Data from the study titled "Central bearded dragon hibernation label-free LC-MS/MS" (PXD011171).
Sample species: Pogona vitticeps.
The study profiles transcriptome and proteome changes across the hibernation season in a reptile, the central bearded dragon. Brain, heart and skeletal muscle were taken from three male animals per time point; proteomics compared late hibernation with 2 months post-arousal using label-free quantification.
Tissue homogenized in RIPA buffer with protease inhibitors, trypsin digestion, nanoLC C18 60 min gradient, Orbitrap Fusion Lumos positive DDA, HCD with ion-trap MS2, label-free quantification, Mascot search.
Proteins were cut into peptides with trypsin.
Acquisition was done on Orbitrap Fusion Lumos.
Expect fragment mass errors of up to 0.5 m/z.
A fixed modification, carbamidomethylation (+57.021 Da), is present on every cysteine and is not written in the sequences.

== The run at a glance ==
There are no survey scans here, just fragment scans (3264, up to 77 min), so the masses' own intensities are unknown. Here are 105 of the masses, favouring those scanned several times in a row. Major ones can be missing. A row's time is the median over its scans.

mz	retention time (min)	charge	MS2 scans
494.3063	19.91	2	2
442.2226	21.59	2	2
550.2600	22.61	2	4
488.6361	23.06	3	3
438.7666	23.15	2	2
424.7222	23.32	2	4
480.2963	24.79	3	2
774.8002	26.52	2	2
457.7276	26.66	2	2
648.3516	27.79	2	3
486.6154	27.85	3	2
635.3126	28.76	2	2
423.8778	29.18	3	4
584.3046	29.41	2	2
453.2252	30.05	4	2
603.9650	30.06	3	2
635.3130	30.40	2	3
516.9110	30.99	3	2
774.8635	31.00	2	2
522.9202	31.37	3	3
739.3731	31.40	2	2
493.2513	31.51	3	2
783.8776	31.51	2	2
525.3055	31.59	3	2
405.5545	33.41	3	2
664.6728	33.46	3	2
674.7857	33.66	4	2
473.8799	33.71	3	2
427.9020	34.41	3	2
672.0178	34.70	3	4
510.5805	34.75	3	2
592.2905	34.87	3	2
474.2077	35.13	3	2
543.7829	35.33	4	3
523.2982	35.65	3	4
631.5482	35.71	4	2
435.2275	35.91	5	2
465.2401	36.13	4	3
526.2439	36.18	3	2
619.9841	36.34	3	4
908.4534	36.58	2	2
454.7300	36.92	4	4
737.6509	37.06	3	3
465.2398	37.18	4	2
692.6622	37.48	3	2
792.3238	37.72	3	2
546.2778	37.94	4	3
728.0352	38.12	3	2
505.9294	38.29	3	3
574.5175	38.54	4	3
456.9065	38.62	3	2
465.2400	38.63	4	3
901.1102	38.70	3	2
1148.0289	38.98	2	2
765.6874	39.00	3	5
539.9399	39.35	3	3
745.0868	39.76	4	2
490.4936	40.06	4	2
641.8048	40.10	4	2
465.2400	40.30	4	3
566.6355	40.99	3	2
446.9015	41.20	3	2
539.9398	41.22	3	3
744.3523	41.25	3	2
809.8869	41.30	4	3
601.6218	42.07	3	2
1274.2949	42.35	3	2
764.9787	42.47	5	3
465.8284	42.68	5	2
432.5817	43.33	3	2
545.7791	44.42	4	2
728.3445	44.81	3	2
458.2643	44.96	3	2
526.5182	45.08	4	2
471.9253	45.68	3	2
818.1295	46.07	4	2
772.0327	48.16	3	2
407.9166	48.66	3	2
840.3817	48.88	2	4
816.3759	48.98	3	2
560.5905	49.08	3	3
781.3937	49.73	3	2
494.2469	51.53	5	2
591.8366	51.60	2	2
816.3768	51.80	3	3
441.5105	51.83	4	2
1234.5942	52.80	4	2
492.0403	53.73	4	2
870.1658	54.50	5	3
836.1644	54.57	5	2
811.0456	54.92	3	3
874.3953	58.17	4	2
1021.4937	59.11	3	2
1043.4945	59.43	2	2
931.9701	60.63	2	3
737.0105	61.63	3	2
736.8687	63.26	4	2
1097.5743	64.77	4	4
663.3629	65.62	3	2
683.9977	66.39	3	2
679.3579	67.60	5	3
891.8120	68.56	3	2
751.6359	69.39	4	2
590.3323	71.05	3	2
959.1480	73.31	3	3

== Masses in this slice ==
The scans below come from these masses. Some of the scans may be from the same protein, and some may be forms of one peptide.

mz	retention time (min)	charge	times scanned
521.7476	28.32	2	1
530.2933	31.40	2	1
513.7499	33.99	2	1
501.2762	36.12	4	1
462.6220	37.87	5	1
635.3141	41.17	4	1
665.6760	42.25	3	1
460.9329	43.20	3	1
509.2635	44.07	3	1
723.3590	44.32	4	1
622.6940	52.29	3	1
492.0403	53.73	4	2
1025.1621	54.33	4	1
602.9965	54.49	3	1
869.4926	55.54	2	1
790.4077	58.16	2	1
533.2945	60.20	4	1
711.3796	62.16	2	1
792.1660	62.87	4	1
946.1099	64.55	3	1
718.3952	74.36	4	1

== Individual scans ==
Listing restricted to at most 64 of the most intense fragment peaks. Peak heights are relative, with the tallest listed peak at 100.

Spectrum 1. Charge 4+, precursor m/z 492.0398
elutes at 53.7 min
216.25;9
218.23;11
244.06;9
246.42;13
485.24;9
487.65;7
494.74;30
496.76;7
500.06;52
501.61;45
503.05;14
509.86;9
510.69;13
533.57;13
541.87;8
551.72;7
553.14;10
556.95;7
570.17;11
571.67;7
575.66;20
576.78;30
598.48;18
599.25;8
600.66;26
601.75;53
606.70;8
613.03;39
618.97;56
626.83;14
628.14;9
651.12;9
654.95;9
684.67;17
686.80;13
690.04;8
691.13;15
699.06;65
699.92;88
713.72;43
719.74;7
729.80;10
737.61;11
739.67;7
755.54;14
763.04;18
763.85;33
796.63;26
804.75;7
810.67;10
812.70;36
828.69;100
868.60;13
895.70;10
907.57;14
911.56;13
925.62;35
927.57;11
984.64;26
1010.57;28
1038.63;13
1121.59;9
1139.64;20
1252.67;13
Leading candidate: IEVVKPSDLGVDLTPRVK, 0.99
Protein: Electron transfer flavoprotein subunit beta (ETFB, A0ABM5ET46)
Peaks accounted for: 828.69 -> y7 | 699.06 -> y13++ | 713.72 -> y6 | 812.70 -> y15++ | 600.66 -> y5 | 984.64 -> y9 | 763.04 -> y14++ | 1252.67 -> b12 | 246.42 -> y2 | 1038.63 -> b10 | 868.60 -> b8 | 927.57 -> y8 | 810.67 -> y7-H2O | 551.72 -> b5-H2O | 487.65 -> prec-H2O++++

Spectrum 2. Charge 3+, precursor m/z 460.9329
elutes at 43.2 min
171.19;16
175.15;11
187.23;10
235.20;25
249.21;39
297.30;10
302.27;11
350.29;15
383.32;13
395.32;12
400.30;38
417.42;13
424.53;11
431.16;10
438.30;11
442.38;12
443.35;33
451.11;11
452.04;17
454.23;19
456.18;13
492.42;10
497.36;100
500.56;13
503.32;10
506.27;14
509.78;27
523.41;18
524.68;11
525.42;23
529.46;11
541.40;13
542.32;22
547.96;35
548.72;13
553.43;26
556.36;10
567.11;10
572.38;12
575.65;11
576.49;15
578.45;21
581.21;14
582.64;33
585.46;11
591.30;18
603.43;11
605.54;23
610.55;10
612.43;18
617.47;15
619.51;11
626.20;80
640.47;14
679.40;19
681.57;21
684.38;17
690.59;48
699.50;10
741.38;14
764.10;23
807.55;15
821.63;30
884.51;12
Leading candidate: VKILSVEDPPQR, 0.99
Protein: Electron transfer flavoprotein subunit beta (ETFB, A0ABM5ET46)
Peaks accounted for: 497.36 -> y4 | 249.21 -> y4++ | 400.30 -> y3 | 612.43 -> y5 | 523.41 -> b5-H2O | 171.19 -> b3++ | 741.38 -> y6 | 640.47 -> b6 | 541.40 -> b5 | 884.51 -> b8 | 175.15 -> y1

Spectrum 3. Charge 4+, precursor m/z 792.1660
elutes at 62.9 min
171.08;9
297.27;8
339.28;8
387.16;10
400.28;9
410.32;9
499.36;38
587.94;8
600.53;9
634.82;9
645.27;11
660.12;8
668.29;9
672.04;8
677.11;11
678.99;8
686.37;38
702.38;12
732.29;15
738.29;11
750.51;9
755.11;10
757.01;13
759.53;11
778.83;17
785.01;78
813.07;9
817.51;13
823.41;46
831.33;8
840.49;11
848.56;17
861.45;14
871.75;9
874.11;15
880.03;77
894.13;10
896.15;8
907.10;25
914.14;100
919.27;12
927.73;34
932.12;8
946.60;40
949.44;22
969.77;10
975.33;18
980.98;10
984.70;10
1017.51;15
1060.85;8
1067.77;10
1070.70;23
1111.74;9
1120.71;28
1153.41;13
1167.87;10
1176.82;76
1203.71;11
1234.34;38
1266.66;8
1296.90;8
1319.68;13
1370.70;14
Leading candidate: LGASVTGIDPLEENIRTAELHTSFDPALAK, 0.90
Protein: Ubiquinone biosynthesis O-methyltransferase, mitochondrial (COQ3, A0A6J0SRV9)
Peaks accounted for: 785.01 -> y21+++ | 880.03 -> y24+++ | 1176.82 -> y21++ | 823.41 -> y22+++ | 946.60 -> y26+++ | 499.36 -> y5 | 1234.34 -> y22++ | 949.44 -> y9 | 848.56 -> y8 | 600.53 -> y11++ | 410.32 -> b5-H2O | 400.28 -> a5 | 171.08 -> b2 | 672.04 -> y18+++

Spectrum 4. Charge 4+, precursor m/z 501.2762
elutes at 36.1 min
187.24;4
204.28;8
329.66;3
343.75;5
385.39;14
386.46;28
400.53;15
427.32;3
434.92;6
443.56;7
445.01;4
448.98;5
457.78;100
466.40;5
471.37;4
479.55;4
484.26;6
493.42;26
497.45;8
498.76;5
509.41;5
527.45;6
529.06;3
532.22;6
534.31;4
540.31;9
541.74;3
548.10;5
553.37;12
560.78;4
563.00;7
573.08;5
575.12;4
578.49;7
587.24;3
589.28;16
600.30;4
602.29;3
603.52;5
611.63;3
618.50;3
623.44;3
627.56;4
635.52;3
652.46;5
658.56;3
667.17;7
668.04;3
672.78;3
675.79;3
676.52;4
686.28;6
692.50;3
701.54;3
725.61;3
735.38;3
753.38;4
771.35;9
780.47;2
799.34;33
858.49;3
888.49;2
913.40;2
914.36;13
Leading candidate: VREPAVQQHVKETDPIR, 0.99
Protein: Hydroxyacylglutathione hydrolase, mitochondrial (HAGH, A0A6J0UNH7)
Peaks accounted for: 385.39 -> y3 or b3 | 914.36 -> b16++ | 553.37 -> b5 | 540.31 -> y14+++ or b14+++ | 652.46 -> b6 | 780.47 -> b7

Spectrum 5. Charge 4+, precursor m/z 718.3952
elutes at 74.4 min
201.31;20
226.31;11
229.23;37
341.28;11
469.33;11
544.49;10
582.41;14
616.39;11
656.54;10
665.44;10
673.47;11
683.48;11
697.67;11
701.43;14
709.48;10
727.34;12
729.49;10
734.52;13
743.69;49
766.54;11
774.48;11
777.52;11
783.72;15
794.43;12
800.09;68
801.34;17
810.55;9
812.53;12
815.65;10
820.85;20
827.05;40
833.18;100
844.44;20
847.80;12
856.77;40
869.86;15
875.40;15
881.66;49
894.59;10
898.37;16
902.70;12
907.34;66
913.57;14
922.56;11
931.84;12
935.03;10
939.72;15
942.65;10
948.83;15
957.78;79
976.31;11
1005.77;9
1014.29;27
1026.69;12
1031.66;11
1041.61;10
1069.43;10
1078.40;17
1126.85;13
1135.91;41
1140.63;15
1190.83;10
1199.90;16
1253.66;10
Leading candidate: VEFPQDQLTTLIGRIQEAGTEVVKAK, 0.99
Protein: Malate dehydrogenase (MDH2, A0ABM5EMH6)
Peaks accounted for: 957.78 -> y18++ | 800.09 -> y15++ or b14++ | 907.34 -> y17++ | 743.69 -> y14++ | 881.66 -> y24+++ | 1135.91 -> y21++ | 856.77 -> y16++ or b15++ | 229.23 -> b2 | 1014.29 -> y19++ | 844.44 -> b7 | 1078.40 -> y20++ | 1199.90 -> y22++ | 847.80 -> b15-H2O++ or y16-H2O++ | 902.70 -> y9 | 1031.66 -> y10 | 774.48 -> y7 | 976.31 -> b17-H2O++ | 673.47 -> y6 | 1041.61 -> b9-NH3 | 656.54 -> y6-NH3 | 544.49 -> y5

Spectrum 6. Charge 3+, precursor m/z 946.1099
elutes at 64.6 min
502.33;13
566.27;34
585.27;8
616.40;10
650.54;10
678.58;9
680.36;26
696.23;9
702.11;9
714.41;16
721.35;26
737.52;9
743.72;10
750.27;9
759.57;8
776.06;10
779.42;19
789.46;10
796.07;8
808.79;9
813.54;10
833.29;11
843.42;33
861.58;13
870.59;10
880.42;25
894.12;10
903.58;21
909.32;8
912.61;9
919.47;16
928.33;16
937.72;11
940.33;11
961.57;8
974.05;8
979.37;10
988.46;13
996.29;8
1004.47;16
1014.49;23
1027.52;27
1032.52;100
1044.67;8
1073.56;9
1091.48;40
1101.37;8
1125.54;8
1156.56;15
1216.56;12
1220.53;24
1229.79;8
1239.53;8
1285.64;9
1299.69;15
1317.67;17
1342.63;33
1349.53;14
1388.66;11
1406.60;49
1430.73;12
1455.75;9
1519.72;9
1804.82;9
Leading candidate: AKYDGGEPTIPSTIGEEFTYNPFM(ox)R, 0.99
Protein: Hydroxyacylglutathione hydrolase, mitochondrial (HAGH, A0A6J0UNH7)
Peaks accounted for: 1032.52 -> b10 | 1406.60 -> y11 | 1091.48 -> y8 | 566.27 -> y4 | 843.42 -> y6 | 680.36 -> y5 | 721.35 -> b7 | 1220.53 -> y9 | 1014.49 -> b10-H2O | 1317.67 -> b13 | 919.47 -> b9 | 1299.69 -> b13-H2O | 1349.53 -> y10 | 988.46 -> b19-H2O++ | 1430.73 -> b14 | 1216.56 -> b12 | 1388.66 -> y11-H2O | 940.33 -> prec-H2O+++ | 650.54 -> b13-H2O++ | 894.12 -> y15-H2O++ | 1804.82 -> y15 | 1073.56 -> y8-H2O | 1519.72 -> y12 | 808.79 -> b16++

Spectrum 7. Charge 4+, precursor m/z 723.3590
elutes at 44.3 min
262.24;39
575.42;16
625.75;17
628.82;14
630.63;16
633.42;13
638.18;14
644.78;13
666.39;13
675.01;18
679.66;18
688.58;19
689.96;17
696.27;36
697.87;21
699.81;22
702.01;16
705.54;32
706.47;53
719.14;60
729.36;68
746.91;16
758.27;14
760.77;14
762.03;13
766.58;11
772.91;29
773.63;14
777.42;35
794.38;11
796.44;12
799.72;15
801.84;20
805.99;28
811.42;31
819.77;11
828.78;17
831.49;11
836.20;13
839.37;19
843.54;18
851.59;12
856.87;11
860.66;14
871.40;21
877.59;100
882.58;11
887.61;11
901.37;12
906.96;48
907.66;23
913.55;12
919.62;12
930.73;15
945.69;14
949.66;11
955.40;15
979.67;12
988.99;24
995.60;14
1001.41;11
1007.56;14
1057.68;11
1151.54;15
Leading candidate: TASFSVREESGHSLKSSVSHAMVVDSR, 0.99
Protein: Sorting and assembly machinery component 50 homolog (SAMM50, A0A6J0TEK6)
Peaks accounted for: 877.59 -> b25+++ | 729.36 -> b21+++ | 719.14 -> prec-H2O++++ | 706.47 -> y6 | 906.96 -> y25+++ | 262.24 -> y2 | 777.42 -> y7 | 705.54 -> b20+++ | 988.99 -> b19++ | 801.84 -> y15++ | 688.58 -> b13++ | 702.01 -> y13++ | 575.42 -> y5 | 930.73 -> y26+++ | 1151.54 -> b11 | 945.69 -> b18++ | 1007.56 -> b9 | 1001.41 -> y9 | 1057.68 -> b20++

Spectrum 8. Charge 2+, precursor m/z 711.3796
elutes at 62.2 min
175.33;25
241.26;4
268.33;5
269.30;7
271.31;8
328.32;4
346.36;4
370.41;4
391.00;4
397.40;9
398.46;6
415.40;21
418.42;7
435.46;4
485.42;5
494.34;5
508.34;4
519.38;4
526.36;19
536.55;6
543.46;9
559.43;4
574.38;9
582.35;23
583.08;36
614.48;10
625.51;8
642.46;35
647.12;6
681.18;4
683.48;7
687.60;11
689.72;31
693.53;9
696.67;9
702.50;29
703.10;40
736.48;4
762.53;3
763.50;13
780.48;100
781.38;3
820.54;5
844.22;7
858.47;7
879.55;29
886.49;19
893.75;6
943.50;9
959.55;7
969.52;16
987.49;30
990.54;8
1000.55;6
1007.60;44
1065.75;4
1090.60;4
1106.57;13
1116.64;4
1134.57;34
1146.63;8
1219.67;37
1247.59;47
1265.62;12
Leading candidate: (ac)-SERQVPFTFLR, 0.99
Protein: Heat shock protein beta-1 (HSPB1, A0A6J0UIY8)
Peaks accounted for: 780.48 -> y6 | 1247.59 -> b10 | 1007.60 -> y8 | 1219.67 -> a10 | 642.46 -> b5 | 1134.57 -> b9 | 987.49 -> b8 | 702.50 -> prec-H2O++ | 879.55 -> y7 | 175.33 -> y1 | 582.35 -> y9++ | 415.40 -> b3 | 526.36 -> b4-NH3 | 886.49 -> b7 | 969.52 -> b8-H2O | 763.50 -> y6-NH3 | 1106.57 -> a9 | 543.46 -> b4 | 990.54 -> y8-NH3 | 1146.63 -> y9-NH3 | 271.31 -> y2-NH3 | 858.47 -> a7 | 959.55 -> a8 | 683.48 -> y5 | 647.12 -> y10++ | 241.26 -> b2-H2O | 435.46 -> y3 | 519.38 -> y4-NH3 | 391.00 -> y6++ | 1116.64 -> b9-H2O | 781.38 -> y6 isotope | 762.53 -> y6-H2O

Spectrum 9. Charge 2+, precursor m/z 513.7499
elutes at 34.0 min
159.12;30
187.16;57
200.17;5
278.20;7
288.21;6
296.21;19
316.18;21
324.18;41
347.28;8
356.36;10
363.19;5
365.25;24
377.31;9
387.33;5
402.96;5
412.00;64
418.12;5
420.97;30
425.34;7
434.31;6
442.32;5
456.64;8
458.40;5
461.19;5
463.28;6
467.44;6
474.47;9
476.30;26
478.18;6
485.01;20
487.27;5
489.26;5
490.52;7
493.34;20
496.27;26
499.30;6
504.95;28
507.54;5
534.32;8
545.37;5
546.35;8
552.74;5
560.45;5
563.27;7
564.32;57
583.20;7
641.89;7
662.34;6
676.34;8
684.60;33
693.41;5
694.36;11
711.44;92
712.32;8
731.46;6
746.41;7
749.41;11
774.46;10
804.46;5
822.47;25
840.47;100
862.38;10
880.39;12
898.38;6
Leading candidate: GEEFAKSMK, 0.99
Protein: Malate dehydrogenase (MDH2, A0ABM5EMH6)
Peaks accounted for: 840.47 -> y7 | 711.44 -> y6 | 187.16 -> b2 | 564.32 -> y5 | 159.12 -> a2 | 420.97 -> y7++ | 504.95 -> prec-H2O++ | 476.30 -> y4-NH3 or y8-H2O++ | 822.47 -> y7-H2O | 365.25 -> y3 | 316.18 -> b3 | 493.34 -> y4 | 880.39 -> b8 | 749.41 -> b7 | 694.36 -> y6-NH3 | 862.38 -> b8-H2O | 356.36 -> y6++ | 347.28 -> y3-H2O or y6-H2O++ | 712.32 -> y6 isotope | 546.35 -> y5-H2O | 534.32 -> b5 | 278.20 -> y2 | 463.28 -> b4 | 288.21 -> a3 | 662.34 -> b6 | 731.46 -> b7-H2O | 693.41 -> y6-H2O

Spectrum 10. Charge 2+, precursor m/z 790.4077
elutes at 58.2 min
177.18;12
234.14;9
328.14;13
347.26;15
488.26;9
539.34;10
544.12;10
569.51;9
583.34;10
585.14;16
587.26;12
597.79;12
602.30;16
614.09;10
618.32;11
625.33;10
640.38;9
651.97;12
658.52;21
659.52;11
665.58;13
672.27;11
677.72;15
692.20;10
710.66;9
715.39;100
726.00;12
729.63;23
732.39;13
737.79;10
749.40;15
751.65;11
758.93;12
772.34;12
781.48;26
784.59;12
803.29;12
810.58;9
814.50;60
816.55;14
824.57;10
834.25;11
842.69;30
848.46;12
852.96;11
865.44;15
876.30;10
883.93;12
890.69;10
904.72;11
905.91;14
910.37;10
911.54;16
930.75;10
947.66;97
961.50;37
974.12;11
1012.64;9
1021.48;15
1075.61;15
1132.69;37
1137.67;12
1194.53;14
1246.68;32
Leading candidate: GFENGNFVGPTILSK, 0.99
Protein: methylmalonate-semialdehyde dehydrogenase (CoA acylating) (ALDH6A1, A0A6J0UXF8)
Peaks accounted for: 715.39 -> y7 | 814.50 -> y8 | 1132.69 -> y11 | 961.50 -> y9 | 1246.68 -> y12 | 781.48 -> prec-H2O++ | 658.52 -> y6 | 602.30 -> b6-NH3 | 347.26 -> y3 | 865.44 -> b8 | 1075.61 -> y10 | 177.18 -> a2 | 659.52 -> y6 isotope | 640.38 -> y6-H2O | 488.26 -> b5-NH3 | 234.14 -> y2

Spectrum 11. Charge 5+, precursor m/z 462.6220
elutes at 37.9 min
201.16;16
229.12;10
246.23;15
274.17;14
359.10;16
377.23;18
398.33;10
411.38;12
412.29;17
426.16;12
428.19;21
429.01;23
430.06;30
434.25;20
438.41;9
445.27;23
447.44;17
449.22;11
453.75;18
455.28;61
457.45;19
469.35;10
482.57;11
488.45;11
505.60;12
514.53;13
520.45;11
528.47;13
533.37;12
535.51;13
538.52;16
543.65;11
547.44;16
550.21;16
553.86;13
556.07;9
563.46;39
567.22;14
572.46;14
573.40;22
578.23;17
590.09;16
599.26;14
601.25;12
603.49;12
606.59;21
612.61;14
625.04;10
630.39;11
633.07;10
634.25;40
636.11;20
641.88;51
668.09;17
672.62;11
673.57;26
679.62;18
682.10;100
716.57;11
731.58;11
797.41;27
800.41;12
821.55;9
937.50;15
Leading candidate: TGDLSEEDKHSNAKYAVSMAR, 0.99
Protein: Plastin-3 (PLS3, A0ABM5EWJ3)
Peaks accounted for: 641.88 -> y17+++ | 634.25 -> y6 | 563.46 -> y5 | 797.41 -> y7 | 377.23 -> y3 | 668.09 -> y12++ | 246.23 -> y2 | 599.26 -> y11++ | 274.17 -> b3 | 488.45 -> b9++ or y13+++ | 556.07 -> y10++

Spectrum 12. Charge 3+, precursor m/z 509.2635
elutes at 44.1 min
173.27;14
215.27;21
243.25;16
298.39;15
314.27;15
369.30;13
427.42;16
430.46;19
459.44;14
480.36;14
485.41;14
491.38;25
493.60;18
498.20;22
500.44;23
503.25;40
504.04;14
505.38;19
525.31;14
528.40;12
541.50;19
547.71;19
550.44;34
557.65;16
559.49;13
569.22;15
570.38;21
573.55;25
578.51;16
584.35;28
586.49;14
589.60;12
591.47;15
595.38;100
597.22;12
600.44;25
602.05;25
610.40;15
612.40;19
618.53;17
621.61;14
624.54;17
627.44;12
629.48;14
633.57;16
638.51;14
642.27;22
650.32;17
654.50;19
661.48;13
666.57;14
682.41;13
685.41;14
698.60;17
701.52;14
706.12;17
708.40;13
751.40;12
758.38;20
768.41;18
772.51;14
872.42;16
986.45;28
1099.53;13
Leading candidate: IEAIINNYPEGHR, 0.99
Protein: NADH dehydrogenase [ubiquinone] flavoprotein 2, mitochondrial (NDUFV2, A0A6J0TPX2)
Peaks accounted for: 595.38 -> y5 | 503.25 -> prec-H2O+++ | 550.44 -> y9++ | 986.45 -> y8 | 498.20 -> y4 | 642.27 -> y11++ | 758.38 -> y6 | 768.41 -> b7 | 872.42 -> y7 | 298.39 -> y5++ | 314.27 -> b3 | 1099.53 -> y9 | 369.30 -> y3

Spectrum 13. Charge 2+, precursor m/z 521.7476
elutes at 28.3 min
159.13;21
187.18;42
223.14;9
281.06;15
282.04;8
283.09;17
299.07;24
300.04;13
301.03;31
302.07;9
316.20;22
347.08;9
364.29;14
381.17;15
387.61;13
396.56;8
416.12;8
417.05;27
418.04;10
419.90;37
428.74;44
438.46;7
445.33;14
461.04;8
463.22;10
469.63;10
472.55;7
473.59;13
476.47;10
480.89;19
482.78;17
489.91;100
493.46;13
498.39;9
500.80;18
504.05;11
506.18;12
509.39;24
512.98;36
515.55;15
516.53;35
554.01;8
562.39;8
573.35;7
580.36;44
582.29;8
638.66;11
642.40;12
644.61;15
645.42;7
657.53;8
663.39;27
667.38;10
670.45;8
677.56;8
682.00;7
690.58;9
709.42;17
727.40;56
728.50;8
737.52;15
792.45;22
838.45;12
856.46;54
Against scan 9, the neutral mass is about 16.00 Da heavier. Recurring here: that scan's b2, b3 and b4. Moved by the same mass: that scan's y3 to 381.17, y4 to 509.39, y5 to 580.36, y6 to 727.40, y7 to 856.46.
Leading candidate: GEEFAKSM(ox)K, 0.99
Protein: Malate dehydrogenase (MDH2, A0ABM5EMH6)
Peaks accounted for: 727.40 -> y6 | 856.46 -> y7 | 428.74 -> y7++ | 580.36 -> y5 | 187.18 -> b2 | 512.98 -> prec-H2O++ | 509.39 -> y4 | 316.20 -> b3 | 159.13 -> a2 | 709.42 -> y6-H2O | 381.17 -> y3 | 364.29 -> y6++ or y3-NH3 | 493.46 -> y8++ | 838.45 -> y7-H2O | 463.22 -> b4 | 562.39 -> y5-H2O | 728.50 -> y6 isotope

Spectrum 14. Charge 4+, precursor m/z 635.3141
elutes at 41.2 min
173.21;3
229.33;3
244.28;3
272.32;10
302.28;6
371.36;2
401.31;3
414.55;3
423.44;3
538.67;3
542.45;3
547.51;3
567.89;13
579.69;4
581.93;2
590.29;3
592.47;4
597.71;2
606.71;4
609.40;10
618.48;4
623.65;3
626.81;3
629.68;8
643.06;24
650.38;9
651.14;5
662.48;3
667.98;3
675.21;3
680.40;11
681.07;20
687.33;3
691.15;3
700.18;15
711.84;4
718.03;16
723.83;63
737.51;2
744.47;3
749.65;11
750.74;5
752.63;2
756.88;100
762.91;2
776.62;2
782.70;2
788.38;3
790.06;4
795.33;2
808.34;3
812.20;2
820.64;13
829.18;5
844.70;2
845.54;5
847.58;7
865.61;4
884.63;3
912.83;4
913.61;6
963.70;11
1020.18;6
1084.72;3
Leading candidate: DGVVEITGKHEERQDEHGFISR, 0.99
Protein: Heat shock protein beta-1 (HSPB1, A0A6J0UIY8)
Peaks accounted for: 723.83 -> y18+++ | 643.06 -> y16+++ | 820.64 -> y13++ | 963.70 -> y16++ | 609.40 -> y15+++ | 272.32 -> b3 | 847.58 -> b15++ | 1020.18 -> y17++ | 845.54 -> y7 | 790.06 -> b14++ | 1084.72 -> y18++ | 173.21 -> b2 | 884.63 -> y14++ | 371.36 -> b4

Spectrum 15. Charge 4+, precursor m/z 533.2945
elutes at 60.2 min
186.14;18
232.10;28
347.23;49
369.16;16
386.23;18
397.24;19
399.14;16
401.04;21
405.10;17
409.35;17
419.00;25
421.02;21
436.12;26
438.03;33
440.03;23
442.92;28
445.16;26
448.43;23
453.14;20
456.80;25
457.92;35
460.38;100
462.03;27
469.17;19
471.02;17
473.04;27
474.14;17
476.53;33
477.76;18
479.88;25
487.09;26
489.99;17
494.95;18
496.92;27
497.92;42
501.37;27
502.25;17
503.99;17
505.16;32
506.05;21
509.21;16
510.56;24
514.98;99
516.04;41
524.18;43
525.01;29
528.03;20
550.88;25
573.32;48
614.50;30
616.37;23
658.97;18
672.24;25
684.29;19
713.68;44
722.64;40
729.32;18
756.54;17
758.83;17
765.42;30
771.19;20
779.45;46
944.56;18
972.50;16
Leading candidate: VCKLIDSGVKEGASLLLDGR, 0.99
Protein: methylmalonate-semialdehyde dehydrogenase (CoA acylating) (ALDH6A1, A0A6J0UXF8)
Peaks accounted for: 460.38 -> y4 | 347.23 -> y3 | 573.32 -> y5 | 779.45 -> b15++ | 614.50 -> b5 | 232.10 -> y2 | 501.37 -> b4 | 487.09 -> b9++ | 550.88 -> b10++ | 729.32 -> b6 | 758.83 -> y15++ | 972.50 -> b9

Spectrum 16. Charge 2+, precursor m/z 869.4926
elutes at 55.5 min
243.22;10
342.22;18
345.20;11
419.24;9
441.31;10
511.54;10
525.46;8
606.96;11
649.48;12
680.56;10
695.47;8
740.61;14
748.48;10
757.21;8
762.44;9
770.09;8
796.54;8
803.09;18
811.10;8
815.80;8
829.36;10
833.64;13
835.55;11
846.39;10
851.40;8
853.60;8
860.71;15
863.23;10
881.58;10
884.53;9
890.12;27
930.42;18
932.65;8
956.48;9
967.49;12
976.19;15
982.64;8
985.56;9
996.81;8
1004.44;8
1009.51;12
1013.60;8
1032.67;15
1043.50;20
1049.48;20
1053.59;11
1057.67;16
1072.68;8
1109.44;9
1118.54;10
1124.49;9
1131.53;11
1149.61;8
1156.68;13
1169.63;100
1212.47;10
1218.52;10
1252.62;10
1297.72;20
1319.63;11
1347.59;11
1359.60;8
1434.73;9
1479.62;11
Leading candidate: IEVVKPSDLGVDLTPR, 0.99
Protein: Electron transfer flavoprotein subunit beta (ETFB, A0ABM5ET46)
Peaks accounted for: 1169.63 -> y11 | 1297.72 -> y12 | 342.22 -> b3 | 860.71 -> prec-H2O++ | 967.49 -> y9-H2O | 649.48 -> b6-NH3 or y12++ | 1252.62 -> b12 | 243.22 -> b2 | 748.48 -> y14++ | 441.31 -> b4 | 985.56 -> y9 | 851.40 -> b8-NH3 | 1072.68 -> y10 | 757.21 -> y7

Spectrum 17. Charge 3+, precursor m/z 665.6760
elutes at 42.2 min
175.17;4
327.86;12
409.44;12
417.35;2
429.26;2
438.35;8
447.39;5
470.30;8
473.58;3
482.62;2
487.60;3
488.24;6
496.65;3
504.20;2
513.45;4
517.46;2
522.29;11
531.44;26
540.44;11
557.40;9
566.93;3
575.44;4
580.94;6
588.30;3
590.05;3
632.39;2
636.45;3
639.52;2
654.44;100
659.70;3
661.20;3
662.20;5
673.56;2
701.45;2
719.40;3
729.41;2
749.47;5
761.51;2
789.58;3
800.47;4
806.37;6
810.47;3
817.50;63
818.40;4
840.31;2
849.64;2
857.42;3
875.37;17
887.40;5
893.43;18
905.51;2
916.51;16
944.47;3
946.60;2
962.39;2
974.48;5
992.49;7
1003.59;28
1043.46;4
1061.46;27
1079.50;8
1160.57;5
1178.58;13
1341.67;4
Leading candidate: SSGGKASSSGSVSVYPSPVVR, 0.99
Protein: NADH dehydrogenase [ubiquinone] 1 beta subcomplex subunit 11, mitochondrial (NDUFB11, A0A6J0U0C5)
Peaks accounted for: 654.44 -> y6 | 817.50 -> y7 | 1003.59 -> y9 | 1061.46 -> b13-H2O | 531.44 -> b13-H2O++ | 893.43 -> b11 | 875.37 -> b11-H2O | 916.51 -> y8 | 1178.58 -> b14 | 327.86 -> y6++ | 409.44 -> y7++ | 540.44 -> b13++ | 557.40 -> y5 | 1079.50 -> b13 | 470.30 -> y4 | 992.49 -> b12 | 488.24 -> b6 | 806.37 -> b10 | 1160.57 -> b14-H2O | 447.39 -> b11++ | 749.47 -> b9 | 974.48 -> b12-H2O | 800.47 -> y7-NH3 | 575.44 -> b7 | 818.40 -> y7 isotope | 1341.67 -> b15 | 636.45 -> y6-H2O | 417.35 -> b5

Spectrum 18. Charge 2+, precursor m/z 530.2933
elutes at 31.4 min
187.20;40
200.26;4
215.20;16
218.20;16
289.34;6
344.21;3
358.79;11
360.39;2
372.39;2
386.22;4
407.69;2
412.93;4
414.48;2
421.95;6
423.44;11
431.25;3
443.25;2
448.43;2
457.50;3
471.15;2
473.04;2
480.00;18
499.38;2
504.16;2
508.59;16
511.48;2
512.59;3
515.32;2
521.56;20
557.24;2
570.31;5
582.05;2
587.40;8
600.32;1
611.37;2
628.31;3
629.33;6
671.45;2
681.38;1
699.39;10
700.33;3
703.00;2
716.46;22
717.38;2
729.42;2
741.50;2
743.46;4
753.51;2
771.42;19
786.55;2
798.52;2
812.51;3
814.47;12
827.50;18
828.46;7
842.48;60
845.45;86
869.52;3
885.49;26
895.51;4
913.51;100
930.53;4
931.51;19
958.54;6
Leading candidate: TLEERAAAAK, 0.99
Protein: NADH dehydrogenase [ubiquinone] 1 beta subcomplex subunit 8, mitochondrial (NDUFB8, A0A6J0TEJ4)
Peaks accounted for: 913.51 -> b9 | 845.45 -> y8 | 842.48 -> b8 | 187.20 -> a2 | 885.49 -> a9 | 716.46 -> y7 | 521.56 -> prec-H2O++ | 771.42 -> b7 | 827.50 -> y8-H2O | 480.00 -> y9++ | 218.20 -> y2 | 215.20 -> b2 | 814.47 -> a8 | 423.44 -> y8++ | 358.79 -> y7++ | 699.39 -> y7-NH3 | 587.40 -> y6 | 289.34 -> y3 | 629.33 -> b5 | 958.54 -> y9 | 570.31 -> y6-NH3 | 743.46 -> a7 | 200.26 -> y2-H2O | 895.51 -> b9-H2O | 344.21 -> b3 | 431.25 -> y5 | 717.38 -> y7 isotope

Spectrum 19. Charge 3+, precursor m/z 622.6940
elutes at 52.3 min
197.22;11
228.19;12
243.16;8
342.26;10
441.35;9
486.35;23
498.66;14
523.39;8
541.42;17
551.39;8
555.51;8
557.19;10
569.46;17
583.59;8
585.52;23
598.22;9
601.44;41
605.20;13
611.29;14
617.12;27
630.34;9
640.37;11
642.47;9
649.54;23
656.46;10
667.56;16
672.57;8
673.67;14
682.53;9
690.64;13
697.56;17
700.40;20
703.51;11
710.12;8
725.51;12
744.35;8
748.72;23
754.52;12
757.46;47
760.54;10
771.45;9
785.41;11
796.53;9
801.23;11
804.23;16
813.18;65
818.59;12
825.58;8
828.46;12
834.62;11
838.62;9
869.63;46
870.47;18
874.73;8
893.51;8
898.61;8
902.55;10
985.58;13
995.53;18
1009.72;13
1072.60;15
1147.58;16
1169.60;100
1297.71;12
Against scan 16, the neutral mass is about 128.09 Da heavier. Shared peaks include that scan's y7, y9, y10, y11, y12 and y14++. Shifted by that mass: that scan's b4 to 569.46 (b5 here).
Leading candidate: KIEVVKPSDLGVDLTPR, 0.99
Protein: Electron transfer flavoprotein subunit beta (ETFB, A0ABM5ET46)
Peaks accounted for: 1169.60 -> y11 | 813.18 -> y15++ | 757.46 -> y7 | 869.63 -> y16++ | 601.44 -> y5 | 617.12 -> prec-H2O+++ | 585.52 -> y11++ | 486.35 -> y4 | 649.54 -> y12++ | 748.72 -> y14++ | 700.40 -> y6 | 697.56 -> b6 | 541.42 -> a5 | 569.46 -> b5 | 1072.60 -> y10 | 985.58 -> y9 | 1297.71 -> y12 | 441.35 -> b8++ | 555.51 -> b10++ | 551.39 -> b5-H2O

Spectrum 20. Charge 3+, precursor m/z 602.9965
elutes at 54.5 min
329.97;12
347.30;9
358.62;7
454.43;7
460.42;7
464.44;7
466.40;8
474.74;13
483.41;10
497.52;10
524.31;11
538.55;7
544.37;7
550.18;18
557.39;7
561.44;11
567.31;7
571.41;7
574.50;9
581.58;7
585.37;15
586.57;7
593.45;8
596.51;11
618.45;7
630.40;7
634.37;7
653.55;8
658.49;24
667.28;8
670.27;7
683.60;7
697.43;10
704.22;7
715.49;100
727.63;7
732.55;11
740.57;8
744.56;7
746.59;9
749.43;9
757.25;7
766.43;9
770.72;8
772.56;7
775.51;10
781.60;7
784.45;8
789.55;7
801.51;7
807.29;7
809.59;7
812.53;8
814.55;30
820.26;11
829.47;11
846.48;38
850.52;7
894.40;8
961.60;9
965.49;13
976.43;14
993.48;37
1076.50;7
Compared with scan 10, the neutral mass is about 227.17 Da heavier. Recurring here: that scan's y3, y6, y7, y8 and y9.
Leading candidate: VKGFENGNFVGPTILSK, 0.99
Protein: methylmalonate-semialdehyde dehydrogenase (CoA acylating) (ALDH6A1, A0A6J0UXF8)
Peaks accounted for: 715.49 -> y7 | 846.48 -> b8 | 993.48 -> b9 | 814.55 -> y8 | 658.49 -> y6 | 329.97 -> y6++ | 561.44 -> y5 | 829.47 -> b8-NH3 | 732.55 -> b7 | 497.52 -> b9++ | 697.43 -> y7-H2O | 347.30 -> y3 | 961.60 -> y9 | 460.42 -> y4

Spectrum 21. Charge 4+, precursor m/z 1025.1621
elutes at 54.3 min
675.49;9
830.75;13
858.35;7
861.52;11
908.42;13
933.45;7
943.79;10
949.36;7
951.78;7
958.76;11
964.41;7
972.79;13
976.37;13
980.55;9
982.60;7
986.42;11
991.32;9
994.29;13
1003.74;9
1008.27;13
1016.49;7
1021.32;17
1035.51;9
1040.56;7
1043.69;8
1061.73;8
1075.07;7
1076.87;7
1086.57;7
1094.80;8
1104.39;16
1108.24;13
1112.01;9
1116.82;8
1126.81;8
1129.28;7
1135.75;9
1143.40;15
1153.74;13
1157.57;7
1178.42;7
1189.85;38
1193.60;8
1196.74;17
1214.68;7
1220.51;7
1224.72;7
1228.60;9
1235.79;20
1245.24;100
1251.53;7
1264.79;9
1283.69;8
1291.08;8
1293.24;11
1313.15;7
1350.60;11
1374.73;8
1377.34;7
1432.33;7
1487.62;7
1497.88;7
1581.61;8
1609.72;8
Leading candidate: RCTGSLWDQMDCVPSGTCAVSQDCGNDFRCEESGR, 0.90
Protein: Complement component C8 alpha chain (C8A, A0A6J0TES6)
Peaks accounted for: 1245.24 -> y22++ | 1235.79 -> b10 | 1196.74 -> y21++ | 1104.39 -> b9 | 994.29 -> y17++ | 976.37 -> b8 or b17++ | 830.75 -> y22+++ | 861.52 -> b7 | 1350.60 -> b11 | 675.49 -> b6 | 1374.73 -> y24++ | 1609.72 -> b13 | 1086.57 -> b9-H2O | 1040.56 -> y8 | 1432.33 -> y25++ | 1251.53 -> y10-H2O | 1497.88 -> y26++

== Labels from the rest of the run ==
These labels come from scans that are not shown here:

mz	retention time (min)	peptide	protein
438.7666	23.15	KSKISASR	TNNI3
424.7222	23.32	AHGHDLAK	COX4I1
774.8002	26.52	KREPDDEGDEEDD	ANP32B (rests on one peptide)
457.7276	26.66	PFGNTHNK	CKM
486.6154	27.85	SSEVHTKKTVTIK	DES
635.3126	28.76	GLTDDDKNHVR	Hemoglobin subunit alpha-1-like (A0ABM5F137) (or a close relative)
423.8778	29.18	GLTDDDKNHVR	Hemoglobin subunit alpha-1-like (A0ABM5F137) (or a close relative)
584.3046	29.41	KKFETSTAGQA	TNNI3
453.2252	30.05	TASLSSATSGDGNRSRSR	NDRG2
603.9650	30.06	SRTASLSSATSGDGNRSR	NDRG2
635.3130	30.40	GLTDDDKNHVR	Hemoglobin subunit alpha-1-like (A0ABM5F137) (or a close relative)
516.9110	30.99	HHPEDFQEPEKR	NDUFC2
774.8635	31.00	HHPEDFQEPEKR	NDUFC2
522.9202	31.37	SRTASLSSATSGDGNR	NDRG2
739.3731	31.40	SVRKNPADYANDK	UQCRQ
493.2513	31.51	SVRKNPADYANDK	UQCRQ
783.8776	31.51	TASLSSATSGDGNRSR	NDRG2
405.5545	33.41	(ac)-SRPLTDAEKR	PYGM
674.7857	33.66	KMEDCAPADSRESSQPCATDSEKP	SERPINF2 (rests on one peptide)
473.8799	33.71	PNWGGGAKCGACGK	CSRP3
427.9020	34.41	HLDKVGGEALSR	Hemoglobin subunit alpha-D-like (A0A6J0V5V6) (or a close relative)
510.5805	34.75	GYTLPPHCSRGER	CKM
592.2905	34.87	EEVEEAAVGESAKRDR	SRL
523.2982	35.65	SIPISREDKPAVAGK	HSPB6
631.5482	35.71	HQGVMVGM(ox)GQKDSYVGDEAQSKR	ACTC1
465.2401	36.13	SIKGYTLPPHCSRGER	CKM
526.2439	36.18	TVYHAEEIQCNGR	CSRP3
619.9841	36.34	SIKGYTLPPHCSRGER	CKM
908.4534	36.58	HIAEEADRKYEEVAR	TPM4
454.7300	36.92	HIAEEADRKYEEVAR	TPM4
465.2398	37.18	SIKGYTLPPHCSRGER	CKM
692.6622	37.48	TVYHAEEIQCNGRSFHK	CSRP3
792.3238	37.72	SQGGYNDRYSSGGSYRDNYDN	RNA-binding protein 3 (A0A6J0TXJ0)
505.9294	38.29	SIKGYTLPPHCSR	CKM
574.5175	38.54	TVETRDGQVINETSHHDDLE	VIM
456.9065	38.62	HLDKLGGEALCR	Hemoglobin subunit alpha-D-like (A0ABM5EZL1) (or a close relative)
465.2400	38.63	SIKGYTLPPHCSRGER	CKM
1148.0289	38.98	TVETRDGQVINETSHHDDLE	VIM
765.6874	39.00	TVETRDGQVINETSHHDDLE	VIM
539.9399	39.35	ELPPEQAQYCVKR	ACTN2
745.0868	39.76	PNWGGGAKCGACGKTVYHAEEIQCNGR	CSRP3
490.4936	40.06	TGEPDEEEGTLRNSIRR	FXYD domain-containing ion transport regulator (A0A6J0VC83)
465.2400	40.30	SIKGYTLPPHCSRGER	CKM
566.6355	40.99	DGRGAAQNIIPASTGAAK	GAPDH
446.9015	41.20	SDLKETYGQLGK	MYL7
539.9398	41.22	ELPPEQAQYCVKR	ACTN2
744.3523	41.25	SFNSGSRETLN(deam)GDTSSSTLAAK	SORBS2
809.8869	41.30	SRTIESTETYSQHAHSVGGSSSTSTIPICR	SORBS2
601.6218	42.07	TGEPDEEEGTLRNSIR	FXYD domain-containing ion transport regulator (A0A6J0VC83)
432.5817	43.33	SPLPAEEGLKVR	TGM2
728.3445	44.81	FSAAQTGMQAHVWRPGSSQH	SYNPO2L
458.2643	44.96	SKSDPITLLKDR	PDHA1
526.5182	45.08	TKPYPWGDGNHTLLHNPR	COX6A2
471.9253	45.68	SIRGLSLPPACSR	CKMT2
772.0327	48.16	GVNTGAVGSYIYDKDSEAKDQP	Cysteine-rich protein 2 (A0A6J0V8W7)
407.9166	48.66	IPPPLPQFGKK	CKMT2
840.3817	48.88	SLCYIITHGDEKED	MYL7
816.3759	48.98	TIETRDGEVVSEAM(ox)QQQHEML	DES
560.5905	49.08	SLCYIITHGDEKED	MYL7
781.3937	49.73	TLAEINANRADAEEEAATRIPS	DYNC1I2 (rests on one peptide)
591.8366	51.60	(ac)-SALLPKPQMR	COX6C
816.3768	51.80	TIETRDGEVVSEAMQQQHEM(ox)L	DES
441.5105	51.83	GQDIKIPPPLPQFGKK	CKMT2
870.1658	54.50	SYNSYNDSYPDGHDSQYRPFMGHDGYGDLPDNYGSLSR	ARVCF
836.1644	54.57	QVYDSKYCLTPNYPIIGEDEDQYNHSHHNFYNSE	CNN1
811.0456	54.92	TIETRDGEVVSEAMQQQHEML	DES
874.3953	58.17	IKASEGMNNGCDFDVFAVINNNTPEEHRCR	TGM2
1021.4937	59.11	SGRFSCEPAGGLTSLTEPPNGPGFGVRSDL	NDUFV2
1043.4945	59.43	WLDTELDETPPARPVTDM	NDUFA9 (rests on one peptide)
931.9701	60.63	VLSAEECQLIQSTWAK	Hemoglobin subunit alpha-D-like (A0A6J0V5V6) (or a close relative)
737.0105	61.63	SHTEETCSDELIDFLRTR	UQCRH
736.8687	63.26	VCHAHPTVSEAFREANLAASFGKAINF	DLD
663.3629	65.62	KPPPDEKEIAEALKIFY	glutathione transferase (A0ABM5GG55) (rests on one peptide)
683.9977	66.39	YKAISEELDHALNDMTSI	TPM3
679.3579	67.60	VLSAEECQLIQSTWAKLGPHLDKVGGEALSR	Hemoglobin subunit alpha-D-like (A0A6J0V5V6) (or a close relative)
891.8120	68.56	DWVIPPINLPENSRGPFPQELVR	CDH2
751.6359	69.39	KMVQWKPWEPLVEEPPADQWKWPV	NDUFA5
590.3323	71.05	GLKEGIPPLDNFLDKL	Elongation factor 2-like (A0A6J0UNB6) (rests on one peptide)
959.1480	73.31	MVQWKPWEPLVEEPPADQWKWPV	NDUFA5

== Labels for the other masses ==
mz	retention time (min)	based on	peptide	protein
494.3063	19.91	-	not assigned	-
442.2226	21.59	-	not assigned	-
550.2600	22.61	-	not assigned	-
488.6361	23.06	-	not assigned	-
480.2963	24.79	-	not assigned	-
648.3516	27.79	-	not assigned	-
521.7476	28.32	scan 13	GEEFAKSM(ox)K	MDH2
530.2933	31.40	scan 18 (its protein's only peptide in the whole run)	TLEERAAAAK	NDUFB8 (rests on one peptide)
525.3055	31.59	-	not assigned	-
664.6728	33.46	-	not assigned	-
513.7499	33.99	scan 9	GEEFAKSMK	MDH2
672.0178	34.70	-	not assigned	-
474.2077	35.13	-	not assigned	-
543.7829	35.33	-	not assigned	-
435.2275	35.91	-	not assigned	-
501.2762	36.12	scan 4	VREPAVQQHVKETDPIR	HAGH
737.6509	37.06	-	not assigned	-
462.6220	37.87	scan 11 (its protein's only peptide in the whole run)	TGDLSEEDKHSNAKYAVSMAR	PLS3 (rests on one peptide)
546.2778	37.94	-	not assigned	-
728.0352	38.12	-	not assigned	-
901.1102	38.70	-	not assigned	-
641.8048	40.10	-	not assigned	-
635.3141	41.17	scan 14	DGVVEITGKHEERQDEHGFISR	HSPB1
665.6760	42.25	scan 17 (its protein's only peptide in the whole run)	SSGGKASSSGSVSVYPSPVVR	NDUFB11 (rests on one peptide)
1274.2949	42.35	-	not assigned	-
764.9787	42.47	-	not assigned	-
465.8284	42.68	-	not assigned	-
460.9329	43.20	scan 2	VKILSVEDPPQR	ETFB
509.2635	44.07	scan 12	IEAIINNYPEGHR	NDUFV2
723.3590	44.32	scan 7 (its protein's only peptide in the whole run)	TASFSVREESGHSLKSSVSHAMVVDSR	SAMM50 (rests on one peptide)
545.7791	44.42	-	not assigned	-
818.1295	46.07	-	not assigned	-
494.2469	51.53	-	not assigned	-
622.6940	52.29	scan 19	KIEVVKPSDLGVDLTPR	ETFB
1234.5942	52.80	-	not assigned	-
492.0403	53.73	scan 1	IEVVKPSDLGVDLTPRVK	ETFB
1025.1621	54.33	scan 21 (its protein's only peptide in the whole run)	RCTGSLWDQMDCVPSGTCAVSQDCGNDFRCEESGR	C8A (rests on one peptide)
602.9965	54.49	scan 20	VKGFENGNFVGPTILSK	ALDH6A1
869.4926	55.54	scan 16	IEVVKPSDLGVDLTPR	ETFB
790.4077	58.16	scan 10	GFENGNFVGPTILSK	ALDH6A1
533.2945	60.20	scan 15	VCKLIDSGVKEGASLLLDGR	ALDH6A1
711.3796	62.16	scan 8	(ac)-SERQVPFTFLR	HSPB1
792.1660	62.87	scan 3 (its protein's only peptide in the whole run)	LGASVTGIDPLEENIRTAELHTSFDPALAK	COQ3 (rests on one peptide)
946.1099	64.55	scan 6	AKYDGGEPTIPSTIGEEFTYNPFM(ox)R	HAGH
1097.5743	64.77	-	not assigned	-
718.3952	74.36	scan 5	VEFPQDQLTTLIGRIQEAGTEVVKAK	MDH2

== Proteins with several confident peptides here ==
- Scans 1, 2, 16 and 19: 4 peptides of Electron transfer flavoprotein subunit beta (ETFB, A0ABM5ET46). These scans cover residues 207-235 of its 257 residues.
- Scans 4 and 6: 2 peptides of Hydroxyacylglutathione hydrolase, mitochondrial (HAGH, A0A6J0UNH7). These scans cover residues 248-289 of its 306 residues.
- Scans 5, 9 and 13: 2 peptides of Malate dehydrogenase (MDH2, A0ABM5EMH6). These scans cover residues 216-241 and 330-338 of its 338 residues.
- Scans 8 and 14: 2 peptides of Heat shock protein beta-1 (HSPB1, A0A6J0UIY8). These scans cover residues 2-12 and 124-145 of its 214 residues.
- Scans 10, 15 and 20: 3 peptides of methylmalonate-semialdehyde dehydrogenase (CoA acylating) (ALDH6A1, A0A6J0UXF8). These scans cover residues 369-388 and 392-408 of its 537 residues.